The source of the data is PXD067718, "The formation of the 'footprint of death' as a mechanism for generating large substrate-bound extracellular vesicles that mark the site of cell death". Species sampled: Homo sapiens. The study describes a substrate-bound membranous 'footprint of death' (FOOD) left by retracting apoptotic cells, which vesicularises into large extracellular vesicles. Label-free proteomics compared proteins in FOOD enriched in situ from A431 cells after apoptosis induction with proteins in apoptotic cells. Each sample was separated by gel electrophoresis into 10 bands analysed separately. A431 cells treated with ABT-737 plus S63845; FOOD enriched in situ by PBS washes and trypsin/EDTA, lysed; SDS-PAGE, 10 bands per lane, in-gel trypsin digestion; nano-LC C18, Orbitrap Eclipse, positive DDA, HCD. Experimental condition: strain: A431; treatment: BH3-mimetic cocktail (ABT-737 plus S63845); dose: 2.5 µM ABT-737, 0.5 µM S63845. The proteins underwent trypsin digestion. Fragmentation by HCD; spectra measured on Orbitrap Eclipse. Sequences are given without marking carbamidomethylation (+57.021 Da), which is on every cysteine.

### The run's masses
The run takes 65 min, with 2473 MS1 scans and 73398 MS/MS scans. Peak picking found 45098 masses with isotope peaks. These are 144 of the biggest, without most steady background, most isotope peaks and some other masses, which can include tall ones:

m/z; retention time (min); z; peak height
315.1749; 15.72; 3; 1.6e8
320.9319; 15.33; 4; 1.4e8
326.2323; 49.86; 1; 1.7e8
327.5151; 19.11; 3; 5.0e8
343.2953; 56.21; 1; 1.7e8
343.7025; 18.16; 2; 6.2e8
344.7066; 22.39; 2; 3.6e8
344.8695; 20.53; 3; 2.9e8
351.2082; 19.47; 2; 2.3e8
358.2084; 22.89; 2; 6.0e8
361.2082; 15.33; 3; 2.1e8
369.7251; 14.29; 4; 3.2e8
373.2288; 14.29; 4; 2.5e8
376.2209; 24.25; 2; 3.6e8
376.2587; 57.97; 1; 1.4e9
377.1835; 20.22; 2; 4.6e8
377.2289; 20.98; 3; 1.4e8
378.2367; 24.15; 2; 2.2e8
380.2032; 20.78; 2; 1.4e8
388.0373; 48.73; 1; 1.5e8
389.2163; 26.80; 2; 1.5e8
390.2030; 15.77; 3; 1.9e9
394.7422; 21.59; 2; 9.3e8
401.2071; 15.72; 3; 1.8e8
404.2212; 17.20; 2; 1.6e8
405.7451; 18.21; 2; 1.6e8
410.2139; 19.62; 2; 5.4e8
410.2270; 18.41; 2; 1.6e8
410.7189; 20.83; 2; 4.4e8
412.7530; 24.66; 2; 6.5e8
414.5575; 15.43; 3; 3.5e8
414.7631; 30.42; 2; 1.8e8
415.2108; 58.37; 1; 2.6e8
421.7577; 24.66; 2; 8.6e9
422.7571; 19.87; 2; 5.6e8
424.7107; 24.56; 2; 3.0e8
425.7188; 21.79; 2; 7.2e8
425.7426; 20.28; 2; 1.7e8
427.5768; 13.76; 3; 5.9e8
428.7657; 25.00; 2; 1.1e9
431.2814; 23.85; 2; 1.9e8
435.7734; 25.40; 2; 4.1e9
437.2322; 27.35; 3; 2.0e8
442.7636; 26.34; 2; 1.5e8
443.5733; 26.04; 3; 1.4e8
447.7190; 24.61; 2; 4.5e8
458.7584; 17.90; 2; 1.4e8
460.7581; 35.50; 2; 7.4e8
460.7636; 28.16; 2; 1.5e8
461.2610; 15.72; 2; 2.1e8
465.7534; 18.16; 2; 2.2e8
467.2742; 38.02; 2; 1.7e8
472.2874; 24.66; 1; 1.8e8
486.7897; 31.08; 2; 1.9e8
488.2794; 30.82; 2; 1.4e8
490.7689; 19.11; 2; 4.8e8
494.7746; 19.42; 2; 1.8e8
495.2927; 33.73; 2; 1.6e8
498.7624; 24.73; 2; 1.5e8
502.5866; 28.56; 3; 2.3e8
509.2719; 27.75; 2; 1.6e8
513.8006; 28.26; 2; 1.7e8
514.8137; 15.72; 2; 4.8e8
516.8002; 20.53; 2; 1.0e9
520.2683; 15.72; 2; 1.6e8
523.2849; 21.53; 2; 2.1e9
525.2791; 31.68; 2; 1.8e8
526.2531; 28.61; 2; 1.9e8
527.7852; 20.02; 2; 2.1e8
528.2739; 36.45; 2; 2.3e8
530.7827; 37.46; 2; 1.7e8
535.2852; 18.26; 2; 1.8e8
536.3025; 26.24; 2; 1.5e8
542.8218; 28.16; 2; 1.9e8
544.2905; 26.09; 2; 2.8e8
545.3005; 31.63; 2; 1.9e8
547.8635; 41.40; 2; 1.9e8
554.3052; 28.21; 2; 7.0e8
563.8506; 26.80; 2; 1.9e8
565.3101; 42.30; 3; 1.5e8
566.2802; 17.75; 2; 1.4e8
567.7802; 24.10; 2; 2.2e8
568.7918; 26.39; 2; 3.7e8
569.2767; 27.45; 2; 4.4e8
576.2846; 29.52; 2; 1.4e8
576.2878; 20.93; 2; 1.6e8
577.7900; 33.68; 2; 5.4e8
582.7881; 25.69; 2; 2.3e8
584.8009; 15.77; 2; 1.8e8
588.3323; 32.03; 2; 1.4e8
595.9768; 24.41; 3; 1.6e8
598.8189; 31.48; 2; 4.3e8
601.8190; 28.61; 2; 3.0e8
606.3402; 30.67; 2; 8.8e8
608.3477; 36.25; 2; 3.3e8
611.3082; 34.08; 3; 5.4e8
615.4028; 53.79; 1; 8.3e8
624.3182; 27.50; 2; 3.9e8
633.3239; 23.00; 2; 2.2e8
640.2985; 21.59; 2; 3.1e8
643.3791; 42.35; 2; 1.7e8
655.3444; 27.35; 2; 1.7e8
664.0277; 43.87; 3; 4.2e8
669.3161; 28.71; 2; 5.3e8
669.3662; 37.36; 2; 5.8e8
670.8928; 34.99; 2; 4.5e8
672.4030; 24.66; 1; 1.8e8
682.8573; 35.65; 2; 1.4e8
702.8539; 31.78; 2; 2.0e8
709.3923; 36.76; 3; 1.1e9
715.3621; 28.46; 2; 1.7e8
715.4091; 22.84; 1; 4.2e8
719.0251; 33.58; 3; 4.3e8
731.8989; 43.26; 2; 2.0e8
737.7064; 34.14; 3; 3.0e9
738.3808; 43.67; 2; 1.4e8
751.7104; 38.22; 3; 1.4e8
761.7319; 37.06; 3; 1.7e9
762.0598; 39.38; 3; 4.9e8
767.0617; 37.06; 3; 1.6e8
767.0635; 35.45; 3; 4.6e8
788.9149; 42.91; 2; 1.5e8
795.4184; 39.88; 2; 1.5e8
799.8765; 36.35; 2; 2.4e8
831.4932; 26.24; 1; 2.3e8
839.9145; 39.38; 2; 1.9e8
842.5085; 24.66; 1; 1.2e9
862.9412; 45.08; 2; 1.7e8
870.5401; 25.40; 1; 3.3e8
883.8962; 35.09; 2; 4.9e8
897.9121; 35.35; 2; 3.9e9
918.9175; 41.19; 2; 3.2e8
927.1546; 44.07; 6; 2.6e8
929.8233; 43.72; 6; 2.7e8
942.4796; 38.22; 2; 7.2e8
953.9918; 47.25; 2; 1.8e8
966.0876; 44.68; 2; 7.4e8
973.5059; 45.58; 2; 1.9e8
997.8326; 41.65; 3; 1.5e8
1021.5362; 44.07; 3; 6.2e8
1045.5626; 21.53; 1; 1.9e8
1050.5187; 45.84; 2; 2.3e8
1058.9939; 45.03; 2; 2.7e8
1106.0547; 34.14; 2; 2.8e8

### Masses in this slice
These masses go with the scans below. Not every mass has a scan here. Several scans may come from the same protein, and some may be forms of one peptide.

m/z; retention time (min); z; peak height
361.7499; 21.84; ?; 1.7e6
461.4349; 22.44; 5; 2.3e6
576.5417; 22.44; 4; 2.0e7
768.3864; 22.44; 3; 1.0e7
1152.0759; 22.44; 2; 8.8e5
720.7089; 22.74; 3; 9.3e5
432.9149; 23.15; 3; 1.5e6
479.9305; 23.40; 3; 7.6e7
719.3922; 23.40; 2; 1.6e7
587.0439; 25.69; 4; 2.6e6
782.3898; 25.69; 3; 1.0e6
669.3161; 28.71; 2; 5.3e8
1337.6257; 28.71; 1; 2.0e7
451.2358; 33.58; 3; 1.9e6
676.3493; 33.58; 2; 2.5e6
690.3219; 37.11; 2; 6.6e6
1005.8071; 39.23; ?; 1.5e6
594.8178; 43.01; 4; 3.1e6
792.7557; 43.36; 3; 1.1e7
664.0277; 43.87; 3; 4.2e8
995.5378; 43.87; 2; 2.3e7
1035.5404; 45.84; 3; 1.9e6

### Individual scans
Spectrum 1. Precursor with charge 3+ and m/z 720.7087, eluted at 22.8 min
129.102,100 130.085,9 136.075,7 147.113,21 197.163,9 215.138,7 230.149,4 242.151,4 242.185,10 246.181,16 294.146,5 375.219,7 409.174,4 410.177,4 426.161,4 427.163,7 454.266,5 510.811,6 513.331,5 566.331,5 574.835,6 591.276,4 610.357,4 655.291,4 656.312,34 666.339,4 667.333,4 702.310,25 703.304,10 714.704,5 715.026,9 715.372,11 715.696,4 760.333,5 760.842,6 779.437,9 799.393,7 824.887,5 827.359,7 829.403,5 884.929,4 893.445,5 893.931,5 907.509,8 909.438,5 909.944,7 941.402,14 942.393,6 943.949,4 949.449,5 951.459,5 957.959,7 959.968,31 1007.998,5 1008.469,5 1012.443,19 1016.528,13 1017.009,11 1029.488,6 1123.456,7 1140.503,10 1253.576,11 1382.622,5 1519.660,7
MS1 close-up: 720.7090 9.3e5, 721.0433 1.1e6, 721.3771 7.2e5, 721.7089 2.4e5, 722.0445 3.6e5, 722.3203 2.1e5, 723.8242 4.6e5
Peaks accounted for: y1 +K 147.113, y2 +V 246.181, y3 +E 375.219, y5 +YE 667.333, y6 +C 827.359, y7 +N 941.402, y8 +A 1012.443, y9 +Q 1140.503, y10 +L 1253.576, y11 +E 1382.622, y12 +H 1519.660, y12++ 760.333, y15++ +GIK 909.438, y16++ +T 959.968, y17++ +L 1016.528, b2 +KL 242.185, b5 +TGI 513.331, b8++ +KHE 454.266, b9++ +L 510.811, b10++ +Q 574.835, b11++ +A 610.357, b15++ 893.445, b16++ +E 957.959, y1-H2O 129.102, y1-NH3 130.085, y9-NH3 1123.456, y16-NH3++ 951.459, y17-NH3++ 1007.998, b10-NH3++ 566.331, b15-NH3++ 884.929, b16-NH3++ 949.449, parent-H2O+++ 714.704, parent-NH3+++ 715.026, int. LT 215.138, int. LQ 242.151, Imm-Y 136.075, y12++ iso1 760.842, y15++ iso1 909.944
Likeliest peptide: KLTGIKHELQANCYEEVK
How sure: 99%
Not ruled out: none found

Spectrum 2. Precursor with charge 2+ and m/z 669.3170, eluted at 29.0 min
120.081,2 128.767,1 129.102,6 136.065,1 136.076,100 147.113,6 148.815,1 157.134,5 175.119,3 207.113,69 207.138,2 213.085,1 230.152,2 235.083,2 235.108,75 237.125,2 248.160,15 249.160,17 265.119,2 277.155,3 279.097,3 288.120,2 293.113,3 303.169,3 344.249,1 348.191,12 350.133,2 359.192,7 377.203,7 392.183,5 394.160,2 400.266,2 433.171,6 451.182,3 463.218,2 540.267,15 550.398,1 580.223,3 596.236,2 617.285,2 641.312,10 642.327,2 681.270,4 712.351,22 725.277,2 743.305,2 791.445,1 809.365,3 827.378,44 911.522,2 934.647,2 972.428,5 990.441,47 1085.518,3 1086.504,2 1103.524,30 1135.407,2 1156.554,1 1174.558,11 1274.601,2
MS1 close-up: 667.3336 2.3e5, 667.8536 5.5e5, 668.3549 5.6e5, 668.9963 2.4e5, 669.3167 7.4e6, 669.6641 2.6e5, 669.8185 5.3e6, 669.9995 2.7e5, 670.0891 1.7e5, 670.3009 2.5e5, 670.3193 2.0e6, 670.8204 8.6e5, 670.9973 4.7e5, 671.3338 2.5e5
Peaks accounted for: y1 +K 147.113, y2 +T 248.160, y3 +E 377.203, y4 +Y 540.267, y5 +T 641.312, y6 +A 712.351, y7 +D 827.378, y8 +Y 990.441, y9 +L 1103.524, y10 +A 1174.558, b2 +YA 235.108, b3 +L 348.191, y1-H2O 129.102, y2-H2O 230.152, y3-H2O 359.192, y7-H2O 809.365, y8-H2O 972.428, y9-H2O 1085.518, y9-NH3 1086.504, y10-H2O 1156.554, a2 207.113, int. TY-CO 237.125, int. LY-CO 249.160, int. TY 265.119, int. LY 277.155, int. YD 279.097, int. DAT 288.120, int. YE 293.113, int. YDA 350.133, int. LYD 392.183, int. TYE 394.160, int. YDAT 451.182, int. ALYD 463.218, Imm-Y 136.076
Likeliest peptide: YALYDATYETK
How sure: 99%
Not ruled out: none found

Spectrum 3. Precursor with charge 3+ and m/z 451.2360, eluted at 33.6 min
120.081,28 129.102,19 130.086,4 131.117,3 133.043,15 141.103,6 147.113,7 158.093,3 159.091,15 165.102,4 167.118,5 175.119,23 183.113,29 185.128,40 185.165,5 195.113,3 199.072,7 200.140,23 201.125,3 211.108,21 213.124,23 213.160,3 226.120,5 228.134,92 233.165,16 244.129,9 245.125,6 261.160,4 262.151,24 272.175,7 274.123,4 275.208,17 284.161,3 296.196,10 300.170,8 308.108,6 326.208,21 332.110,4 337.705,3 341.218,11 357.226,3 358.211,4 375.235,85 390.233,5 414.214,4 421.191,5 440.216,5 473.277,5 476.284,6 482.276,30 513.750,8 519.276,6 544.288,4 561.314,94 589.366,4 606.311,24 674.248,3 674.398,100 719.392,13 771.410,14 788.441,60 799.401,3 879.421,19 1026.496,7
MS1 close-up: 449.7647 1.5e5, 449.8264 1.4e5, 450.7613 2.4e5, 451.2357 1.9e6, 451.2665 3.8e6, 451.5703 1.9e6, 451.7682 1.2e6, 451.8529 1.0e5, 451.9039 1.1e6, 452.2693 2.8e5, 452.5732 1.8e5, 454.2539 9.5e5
Peaks accounted for: y1 +K 147.113, y2 +K 275.208, y3 +D 390.233, y4 +E 519.276, y5 +S 606.311, y6 +L 719.392, y7 +C 879.421, y7++ 440.216, y8 +F 1026.496, y8++ 513.750, b2 +[Acetyl]-AV 213.124, b3 +L 326.208, b4 +F 473.277, y1-H2O 129.102, y1-NH3 130.086, b2-H2O 195.113, a2 185.128, int. SED 332.110, int. LFC 421.191, Imm-F 120.081, Imm-C(cam) 133.043
Likeliest peptide: [Acetyl]-AVLFCLSEDKK
How sure: 80%
Not ruled out: none found

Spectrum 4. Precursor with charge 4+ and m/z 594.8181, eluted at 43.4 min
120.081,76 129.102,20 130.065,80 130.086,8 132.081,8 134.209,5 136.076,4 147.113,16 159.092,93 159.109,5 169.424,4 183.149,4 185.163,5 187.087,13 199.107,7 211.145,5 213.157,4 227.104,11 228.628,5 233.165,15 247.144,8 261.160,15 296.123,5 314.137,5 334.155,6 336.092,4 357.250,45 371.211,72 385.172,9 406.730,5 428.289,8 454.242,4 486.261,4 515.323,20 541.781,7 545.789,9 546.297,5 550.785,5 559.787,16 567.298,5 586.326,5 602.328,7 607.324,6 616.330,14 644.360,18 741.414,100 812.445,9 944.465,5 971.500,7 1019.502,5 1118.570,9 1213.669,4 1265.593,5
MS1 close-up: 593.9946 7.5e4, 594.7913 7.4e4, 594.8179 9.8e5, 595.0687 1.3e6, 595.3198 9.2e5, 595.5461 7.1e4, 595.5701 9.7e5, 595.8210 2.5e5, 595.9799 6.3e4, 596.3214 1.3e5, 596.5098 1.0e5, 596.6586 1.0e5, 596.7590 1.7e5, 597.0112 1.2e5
Peaks accounted for: y1 +K 147.113, y3 +PL 357.250, y4 +A 428.289, y5 +S 515.323, y6 +E 644.360, y7 +P 741.414, y7++ 371.211, y8 +A 812.445, y8++ 406.730, b8 971.500, b8++ 486.261, b9 +F 1118.570, b9++ 559.787, b10++ +I 616.330, y1-H2O 129.102, y1-NH3 130.086, b9-H2O++ 550.785, b10-H2O 1213.669, b10-H2O++ 607.324, int. PL-CO 183.149, int. PE-CO 199.107, int. PL 211.145, int. PE 227.104, int. FI-CO 233.165, int. VF 247.144, int. FI 261.160, int. PES-H2O 296.123, int. PES 314.137, int. FW 334.155, int. APES 385.172, Imm-F 120.081, Imm-W 159.092
Likeliest peptide: [Acetyl]-ESKKEDLVFIFWAPESAPLK
How sure: 80%
Not ruled out: none found

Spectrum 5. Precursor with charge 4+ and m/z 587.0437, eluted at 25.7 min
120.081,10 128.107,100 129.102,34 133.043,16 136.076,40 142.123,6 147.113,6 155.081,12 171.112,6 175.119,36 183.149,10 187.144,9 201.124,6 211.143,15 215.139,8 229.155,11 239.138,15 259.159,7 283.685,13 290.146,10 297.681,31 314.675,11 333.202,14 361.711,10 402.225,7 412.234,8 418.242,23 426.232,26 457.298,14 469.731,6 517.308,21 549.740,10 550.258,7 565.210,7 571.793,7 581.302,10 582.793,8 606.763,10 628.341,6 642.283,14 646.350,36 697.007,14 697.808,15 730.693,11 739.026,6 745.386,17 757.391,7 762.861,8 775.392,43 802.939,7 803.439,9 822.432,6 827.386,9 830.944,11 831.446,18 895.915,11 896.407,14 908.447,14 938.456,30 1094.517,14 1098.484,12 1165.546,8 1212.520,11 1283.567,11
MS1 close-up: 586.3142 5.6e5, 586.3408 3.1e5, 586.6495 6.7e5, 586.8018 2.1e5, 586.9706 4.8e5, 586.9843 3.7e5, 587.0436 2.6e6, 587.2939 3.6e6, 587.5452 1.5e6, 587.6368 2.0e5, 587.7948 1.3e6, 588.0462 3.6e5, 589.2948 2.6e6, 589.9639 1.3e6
Peaks accounted for: y1 +R 175.119, y2 +D 290.146, y3 +K 418.242, y4 +V 517.308, y4++ 259.159, y5 +E 646.350, y6 +E 775.392, y7 +Y 938.456, y7++ 469.731, y8 +C 1098.484, y8++ 549.740, y9 +N 1212.520, y9++ 606.763, y10 +A 1283.567, y10++ 642.283, y12++ +LQ 762.861, y13++ +E 827.386, y14++ +H 895.915, y17+++ +GIK 697.007, y18+++ +T 730.693, y5-H2O 628.341, y5-H2O++ 314.675, y6-H2O 757.391, y11-NH3++ 697.808, b2-H2O 239.138, b7-H2O 803.439, b7-H2O++ 402.225, a1 128.107, a2 229.155, parent-NH3++++ 582.793, int. GI 171.112, Imm-C(cam) 133.043, Imm-Y 136.076
Likeliest peptide: [Acetyl]-LTGIKHELQANCYEEVKDR
How sure: 85%
Not ruled out: none found

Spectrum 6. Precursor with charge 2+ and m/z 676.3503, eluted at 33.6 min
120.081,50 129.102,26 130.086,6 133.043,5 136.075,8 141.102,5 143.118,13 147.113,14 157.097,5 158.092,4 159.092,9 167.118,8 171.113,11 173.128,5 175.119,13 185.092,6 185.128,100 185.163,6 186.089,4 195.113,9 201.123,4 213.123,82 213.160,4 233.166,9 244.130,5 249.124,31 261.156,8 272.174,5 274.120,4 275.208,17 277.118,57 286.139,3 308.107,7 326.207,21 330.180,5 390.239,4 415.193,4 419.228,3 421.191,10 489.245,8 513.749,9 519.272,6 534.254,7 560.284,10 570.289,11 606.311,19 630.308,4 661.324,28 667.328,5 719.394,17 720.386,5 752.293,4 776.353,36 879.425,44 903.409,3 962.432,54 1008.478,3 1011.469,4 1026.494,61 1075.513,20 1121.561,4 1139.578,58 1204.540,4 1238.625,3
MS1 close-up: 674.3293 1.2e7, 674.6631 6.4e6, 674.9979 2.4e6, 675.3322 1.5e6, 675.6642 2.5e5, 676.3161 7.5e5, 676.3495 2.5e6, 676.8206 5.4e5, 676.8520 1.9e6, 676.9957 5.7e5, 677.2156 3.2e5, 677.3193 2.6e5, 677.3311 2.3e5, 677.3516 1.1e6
Peaks accounted for: y1 +K 147.113, y2 +K 275.208, y3 +D 390.239, y4 +E 519.272, y5 +S 606.311, y6 +L 719.394, y7 +C 879.425, y8 +F 1026.494, y8++ 513.749, y9 +L 1139.578, y9++ 570.289, b2 +[Acetyl]-AV 213.123, b3 +L 326.207, y1-H2O 129.102, y1-NH3 130.086, y8-H2O 1008.478, y9-H2O 1121.561, b2-H2O 195.113, a2 185.128, int. LS-CO 173.128, int. VL-CO 185.163, int. LS 201.123, int. VL 213.160, int. DK 244.130, int. CL 274.120, int. FC 308.107, int. LFC 421.191, Imm-F 120.081, Imm-C(cam) 133.043
Likeliest peptide: [Acetyl]-AVLFCLSEDKK
How sure: 65%
Not ruled out: none found

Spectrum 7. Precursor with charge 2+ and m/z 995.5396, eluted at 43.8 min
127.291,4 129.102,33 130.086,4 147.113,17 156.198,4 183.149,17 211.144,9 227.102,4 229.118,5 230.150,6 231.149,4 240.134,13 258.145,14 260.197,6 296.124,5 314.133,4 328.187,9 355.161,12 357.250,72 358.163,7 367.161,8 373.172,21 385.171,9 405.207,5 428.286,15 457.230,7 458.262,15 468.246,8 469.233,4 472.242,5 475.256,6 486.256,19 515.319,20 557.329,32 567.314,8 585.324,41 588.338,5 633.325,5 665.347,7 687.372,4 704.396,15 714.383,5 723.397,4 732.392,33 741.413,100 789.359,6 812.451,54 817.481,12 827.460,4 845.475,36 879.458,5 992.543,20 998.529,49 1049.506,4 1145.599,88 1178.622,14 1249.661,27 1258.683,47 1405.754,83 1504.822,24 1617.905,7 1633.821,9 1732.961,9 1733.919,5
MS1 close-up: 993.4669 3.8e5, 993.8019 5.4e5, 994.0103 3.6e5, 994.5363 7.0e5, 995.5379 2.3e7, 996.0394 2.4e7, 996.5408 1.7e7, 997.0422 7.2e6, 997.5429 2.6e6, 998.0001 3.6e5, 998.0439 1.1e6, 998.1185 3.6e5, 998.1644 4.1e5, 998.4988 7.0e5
Peaks accounted for: y1 +K 147.113, y2 +L 260.197, y3 +P 357.250, y4 +A 428.286, y5 +S 515.319, y7 +PE 741.413, y8 +A 812.451, y9 +W 998.529, y10 +F 1145.599, y11 +I 1258.683, y12 +F 1405.754, y13 +V 1504.822, y14 +L 1617.905, b2 +KE 258.145, b3 +D 373.172, b4 +L 486.256, b5 +V 585.324, b6 +F 732.392, b7 +I 845.475, b8 +F 992.543, b9 +W 1178.622, b10 +A 1249.661, b14 1633.821, y1-H2O 129.102, y1-NH3 130.086, y7-H2O 723.397, b2-H2O 240.134, b3-H2O 355.161, b4-H2O 468.246, b4-NH3 469.233, b5-H2O 567.314, b6-H2O 714.383, b7-H2O 827.460, b11-NH3++ 665.347, a2 230.150, a4 458.262, a5 557.329, a6 704.396, a7 817.481, int. PL-CO 183.149, int. PL 211.144, int. PE 227.102, int. DL 229.118, int. PES-H2O 296.124, int. PES 314.133, int. DLV 328.187, int. EDL 358.163, int. APES 385.171, int. EDLV 457.230, int. DLVF 475.256
Likeliest peptide: KEDLVFIFWAPESAPLK
How sure: 99%
Not ruled out: none found

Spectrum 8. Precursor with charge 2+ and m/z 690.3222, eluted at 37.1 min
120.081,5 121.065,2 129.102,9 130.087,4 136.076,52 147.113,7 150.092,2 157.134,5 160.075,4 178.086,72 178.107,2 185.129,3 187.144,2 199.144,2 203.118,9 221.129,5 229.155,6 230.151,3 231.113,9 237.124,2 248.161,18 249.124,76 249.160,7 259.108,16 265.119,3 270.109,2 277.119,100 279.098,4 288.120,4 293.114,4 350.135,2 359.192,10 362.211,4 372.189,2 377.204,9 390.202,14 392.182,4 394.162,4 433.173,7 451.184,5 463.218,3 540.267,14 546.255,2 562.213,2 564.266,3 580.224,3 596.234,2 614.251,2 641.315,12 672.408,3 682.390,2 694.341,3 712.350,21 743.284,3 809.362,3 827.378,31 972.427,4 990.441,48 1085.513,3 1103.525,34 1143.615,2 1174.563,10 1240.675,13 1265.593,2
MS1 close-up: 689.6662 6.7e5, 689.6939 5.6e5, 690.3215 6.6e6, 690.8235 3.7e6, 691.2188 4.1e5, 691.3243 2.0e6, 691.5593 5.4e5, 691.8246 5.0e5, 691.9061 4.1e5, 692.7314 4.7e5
Relative to scan 2, the neutral mass is about 42.01 Da heavier. The peaks in common include that scan's y3, y4, y5, y6, y7, y8, y9 and y10. Shifted by that mass: that scan's b2 to 277.119, b3 to 390.202.
Peaks accounted for: y1 +K 147.113, y2 +T 248.161, y3 +E 377.204, y4 +Y 540.267, y5 +T 641.315, y6 +A 712.350, y7 +D 827.378, y8 +Y 990.441, y9 +L 1103.525, y10 +A 1174.563, b2 +[Acetyl]-YA 277.119, b3 +L 390.202, y1-H2O 129.102, y1-NH3 130.087, y2-H2O 230.151, y3-H2O 359.192, y6-H2O 694.341, y7-H2O 809.362, y8-H2O 972.427, y9-H2O 1085.513, b2-H2O 259.108, b3-H2O 372.189, a1 178.086, a2 249.124, a3 362.211, int. AL-CO 157.134, int. AL 185.129, int. TY-CO 237.124, int. TY 265.119, int. DAT-H2O 270.109, int. YD 279.098, int. DAT 288.120, int. YE 293.114, int. YDA 350.135, int. LYD 392.182, int. TYE 394.162, int. YDAT 451.184, int. ALYD 463.218, Imm-Y 136.076
Likeliest peptide: [Acetyl]-YALYDATYETK
How sure: 80%
Not ruled out: none found

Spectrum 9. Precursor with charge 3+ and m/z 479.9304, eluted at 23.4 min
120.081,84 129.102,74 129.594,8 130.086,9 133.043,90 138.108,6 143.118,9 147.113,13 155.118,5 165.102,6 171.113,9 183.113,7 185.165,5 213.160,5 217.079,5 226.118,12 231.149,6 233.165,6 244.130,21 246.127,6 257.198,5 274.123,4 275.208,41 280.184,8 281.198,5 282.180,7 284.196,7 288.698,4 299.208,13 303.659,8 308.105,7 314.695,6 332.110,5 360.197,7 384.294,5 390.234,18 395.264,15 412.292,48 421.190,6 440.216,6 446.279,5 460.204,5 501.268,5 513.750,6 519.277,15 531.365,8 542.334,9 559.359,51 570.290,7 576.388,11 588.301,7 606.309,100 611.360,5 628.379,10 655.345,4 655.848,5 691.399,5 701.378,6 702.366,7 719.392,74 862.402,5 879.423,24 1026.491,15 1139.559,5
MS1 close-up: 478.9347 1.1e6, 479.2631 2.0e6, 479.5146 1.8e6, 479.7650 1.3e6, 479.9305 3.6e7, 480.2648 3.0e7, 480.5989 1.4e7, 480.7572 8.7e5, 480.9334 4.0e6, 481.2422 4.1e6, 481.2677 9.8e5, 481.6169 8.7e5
Peaks accounted for: y1 +K 147.113, y2 +K 275.208, y2++ 138.108, y3 +D 390.234, y4 +E 519.277, y5 +S 606.309, y5++ 303.659, y7 +CL 879.423, y7++ 440.216, y8 +F 1026.491, y8++ 513.750, y9++ +L 570.290, y11++ +AV 655.345, b3 +KAV 299.208, b4 +L 412.292, b5 +F 559.359, b5++ 280.184, b6 +C 719.392, b6++ 360.197, y1-H2O 129.102, y1-NH3 130.086, y2-H2O 257.198, y2-NH3++ 129.594, y4-H2O 501.268, y5-H2O 588.301, y7-NH3 862.402, b2-NH3 183.113, b3-H2O 281.198, b3-NH3 282.180, b4-NH3 395.264, b5-NH3 542.334, b6-H2O 701.378, b6-NH3 702.366, a4 384.294, a5 531.365, a6 691.399, int. AV-CO 143.118, int. AV 171.113, int. VL-CO 185.165, int. VL 213.160, int. DK 244.130, int. CL-CO 246.127, int. CL 274.123, int. AVL 284.196, int. FC 308.105, int. SED 332.110, int. LFC 421.190, int. SEDK 460.204, Imm-F 120.081, Imm-C(cam) 133.043, y11++ iso1 655.848
Likeliest peptide: KAVLFCLSEDKK
How sure: 99%
Not ruled out: none found

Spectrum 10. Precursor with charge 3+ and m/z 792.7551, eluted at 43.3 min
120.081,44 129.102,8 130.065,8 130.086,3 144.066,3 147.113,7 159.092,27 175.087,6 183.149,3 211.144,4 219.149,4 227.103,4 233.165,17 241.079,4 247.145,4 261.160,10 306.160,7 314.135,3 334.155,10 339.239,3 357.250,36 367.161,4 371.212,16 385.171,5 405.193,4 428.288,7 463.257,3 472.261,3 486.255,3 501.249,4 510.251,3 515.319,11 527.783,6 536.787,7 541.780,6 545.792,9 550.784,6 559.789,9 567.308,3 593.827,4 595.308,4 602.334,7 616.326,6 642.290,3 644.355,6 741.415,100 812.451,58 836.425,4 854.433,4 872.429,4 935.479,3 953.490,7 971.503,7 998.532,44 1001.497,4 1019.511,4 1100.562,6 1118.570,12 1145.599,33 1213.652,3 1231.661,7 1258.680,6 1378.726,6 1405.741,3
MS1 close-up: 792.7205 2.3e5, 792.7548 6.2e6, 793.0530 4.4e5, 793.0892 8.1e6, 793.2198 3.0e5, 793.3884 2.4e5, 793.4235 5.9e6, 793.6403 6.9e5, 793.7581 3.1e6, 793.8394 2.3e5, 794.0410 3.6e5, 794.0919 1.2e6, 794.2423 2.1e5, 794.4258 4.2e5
Peaks accounted for: y1 +K 147.113, y3 +PL 357.250, y4 +A 428.288, y5 +S 515.319, y6 +E 644.355, y7 +P 741.415, y7++ 371.212, y8 +A 812.451, y9 +W 998.532, y10 +F 1145.599, y11 +I 1258.680, y12 +F 1405.741, b7 872.429, b8 +V 971.503, b8++ 486.255, b9 +F 1118.570, b9++ 559.789, b10 +I 1231.661, b10++ 616.326, b11 +F 1378.726, y1-H2O 129.102, y1-NH3 130.086, y3-H2O 339.239, b2-H2O 241.079, b7-H2O 854.433, b8-H2O 953.490, b9-H2O 1100.562, b9-H2O++ 550.784, b10-H2O 1213.652, b17-H2O++ 1001.497, a1 144.066, int. PL-CO 183.149, int. PL 211.144, int. VF-CO 219.149, int. PE 227.103, int. FI-CO 233.165, int. VF 247.145, int. FI 261.160, int. FW-CO 306.160, int. PES 314.135, int. FW 334.155, int. APES 385.171, int. FWA 405.193, int. PESAPL 595.308, Imm-F 120.081, Imm-W 159.092
Likeliest peptide: [Acetyl]-ESKKEDLVFIFWAPESAPLK
How sure: 45%
Not ruled out: ESKK[Acetyl]EDLVFIFWAPESAPLK (5%)
Same sequence; the site is what is uncertain.

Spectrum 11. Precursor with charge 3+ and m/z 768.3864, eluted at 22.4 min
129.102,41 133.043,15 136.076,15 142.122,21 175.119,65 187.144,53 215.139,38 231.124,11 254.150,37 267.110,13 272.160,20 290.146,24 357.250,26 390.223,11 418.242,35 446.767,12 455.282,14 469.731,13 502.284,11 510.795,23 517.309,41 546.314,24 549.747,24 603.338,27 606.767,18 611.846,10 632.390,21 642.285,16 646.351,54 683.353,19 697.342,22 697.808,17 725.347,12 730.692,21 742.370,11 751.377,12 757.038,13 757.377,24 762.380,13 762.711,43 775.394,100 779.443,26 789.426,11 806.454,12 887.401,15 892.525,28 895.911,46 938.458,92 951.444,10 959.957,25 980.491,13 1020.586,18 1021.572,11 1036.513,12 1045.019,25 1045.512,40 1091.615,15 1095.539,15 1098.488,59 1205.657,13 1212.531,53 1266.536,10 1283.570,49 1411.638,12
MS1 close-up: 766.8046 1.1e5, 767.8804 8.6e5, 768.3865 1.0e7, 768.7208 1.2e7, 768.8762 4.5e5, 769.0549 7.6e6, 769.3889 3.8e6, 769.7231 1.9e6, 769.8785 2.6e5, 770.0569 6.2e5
Relative to scan 5, this peptide measures about 42.01 Da lighter. Recurring here: scan 5's y8, y8++, y9, y9++, y10, y10++, y14++ and y18+++.
Peaks accounted for: y1 +R 175.119, y2 +D 290.146, y3 +K 418.242, y4 +V 517.309, y5 +E 646.351, y6 +E 775.394, y7 +Y 938.458, y7++ 469.731, y8 +C 1098.488, y8++ 549.747, y9 +N 1212.531, y9++ 606.767, y10 +A 1283.570, y10++ 642.285, y11 +Q 1411.638, y14++ +HEL 895.911, y15++ +K 959.957, y17++ +GI 1045.019, y18++ +T 1095.539, y18+++ 730.692, b2 +LT 215.139, b3 +G 272.160, b7 779.443, b7++ 390.223, b8 +L 892.525, b8++ 446.767, b9 +Q 1020.586, b9++ 510.795, b10 +A 1091.615, b10++ 546.314, b11 +N 1205.657, b11++ 603.338, b12++ +C 683.353, y6-H2O 757.377, y10-NH3 1266.536, y11-NH3++ 697.808, y14-NH3++ 887.401, y15-NH3++ 951.444, b3-H2O 254.150, b6-H2O 632.390, b9-NH3++ 502.284, a2 187.144, parent-H2O+++ 762.380, parent-NH3+++ 762.711, int. HE 267.110, Imm-C(cam) 133.043, Imm-Y 136.076, y17++ iso1 1045.512
Likeliest peptide: LTGIKHELQANCYEEVKDR
How sure: 99%
Not ruled out: none found

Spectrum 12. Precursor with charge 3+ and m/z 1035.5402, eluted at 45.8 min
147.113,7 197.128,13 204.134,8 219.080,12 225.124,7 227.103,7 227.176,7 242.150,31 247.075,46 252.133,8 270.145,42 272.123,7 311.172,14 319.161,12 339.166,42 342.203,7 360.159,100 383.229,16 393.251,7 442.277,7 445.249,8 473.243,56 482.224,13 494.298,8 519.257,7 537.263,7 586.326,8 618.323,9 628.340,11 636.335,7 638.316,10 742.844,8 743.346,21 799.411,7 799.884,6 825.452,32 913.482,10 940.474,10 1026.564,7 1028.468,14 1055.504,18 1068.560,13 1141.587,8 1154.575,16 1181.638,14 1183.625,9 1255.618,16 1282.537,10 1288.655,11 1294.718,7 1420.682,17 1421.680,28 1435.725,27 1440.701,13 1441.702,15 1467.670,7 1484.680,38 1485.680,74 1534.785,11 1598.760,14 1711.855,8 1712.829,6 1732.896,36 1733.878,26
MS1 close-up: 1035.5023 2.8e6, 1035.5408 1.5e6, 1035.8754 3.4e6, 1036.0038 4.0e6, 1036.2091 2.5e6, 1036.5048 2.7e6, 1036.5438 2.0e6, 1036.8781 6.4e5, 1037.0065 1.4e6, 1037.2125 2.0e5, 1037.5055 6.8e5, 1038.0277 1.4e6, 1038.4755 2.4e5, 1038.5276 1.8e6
Peaks accounted for: y1 +K 147.113, y3 +FV 393.251, y3++ 197.128, y4 +T 494.298, y7 +PYA 825.452, y8 +D 940.474, y9 +D 1055.504, y10 +V 1154.575, y11 +T 1255.618, y13 +GQ 1440.701, b2 +[Acetyl]-NI 270.145, b3 +I 383.229, b9 1068.560, b10 +I 1181.638, b11 +L 1294.718, b2-H2O 252.133, a2 242.150, int. VGD 272.123, y13 iso1 1441.702
Likeliest peptide: [Acetyl]-NIILEEGKEILVGDVGQTVDDPYATFVK
How sure: 85%
Not ruled out: none found

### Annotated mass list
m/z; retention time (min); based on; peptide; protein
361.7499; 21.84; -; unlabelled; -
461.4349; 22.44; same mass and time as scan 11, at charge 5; LTGIKHELQANCYEEVKDR; CFL1
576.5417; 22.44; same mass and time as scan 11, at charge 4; LTGIKHELQANCYEEVKDR; CFL1
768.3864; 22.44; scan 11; LTGIKHELQANCYEEVKDR; CFL1
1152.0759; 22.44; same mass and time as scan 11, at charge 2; LTGIKHELQANCYEEVKDR; CFL1
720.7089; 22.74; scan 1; KLTGIKHELQANCYEEVK; CFL1
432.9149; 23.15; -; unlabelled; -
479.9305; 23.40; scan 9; KAVLFCLSEDKK; CFL1
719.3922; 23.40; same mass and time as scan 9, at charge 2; KAVLFCLSEDKK; CFL1
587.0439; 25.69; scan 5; [Acetyl]-LTGIKHELQANCYEEVKDR; CFL1
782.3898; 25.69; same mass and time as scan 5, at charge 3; [Acetyl]-LTGIKHELQANCYEEVKDR; CFL1
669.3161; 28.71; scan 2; YALYDATYETK; CFL1 (or a close relative)
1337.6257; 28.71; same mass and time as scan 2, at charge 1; YALYDATYETK; CFL1 (or a close relative)
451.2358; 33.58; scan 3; [Acetyl]-AVLFCLSEDKK (uncertain); CFL1, if the peptide is right
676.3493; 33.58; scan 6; [Acetyl]-AVLFCLSEDKK (uncertain); CFL1, if the peptide is right
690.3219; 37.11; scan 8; [Acetyl]-YALYDATYETK (uncertain); CFL1 (or a close relative), if the peptide is right
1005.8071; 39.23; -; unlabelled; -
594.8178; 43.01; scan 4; [Acetyl]-ESKKEDLVFIFWAPESAPLK (uncertain); CFL1 (or a close relative), if the peptide is right
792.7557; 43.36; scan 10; [Acetyl]-ESKKEDLVFIFWAPESAPLK (only a guess); CFL1 (or a close relative), if the peptide is right
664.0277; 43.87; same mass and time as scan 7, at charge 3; KEDLVFIFWAPESAPLK; CFL1 (or a close relative)
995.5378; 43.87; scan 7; KEDLVFIFWAPESAPLK; CFL1 (or a close relative)
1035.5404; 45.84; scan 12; [Acetyl]-NIILEEGKEILVGDVGQTVDDPYATFVK; CFL1

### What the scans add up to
- Scans 1, 2, 5, 7, 9, 11 and 12: 6 peptides of Cofilin-1 (CFL1, P23528). These scans cover residues 34-73, 82-92, 96-112 and 127-146 of its 166 residues. 2 of the peptides could also come from a close relative. Scans 3, 4, 6, 8 and 10 may belong here too.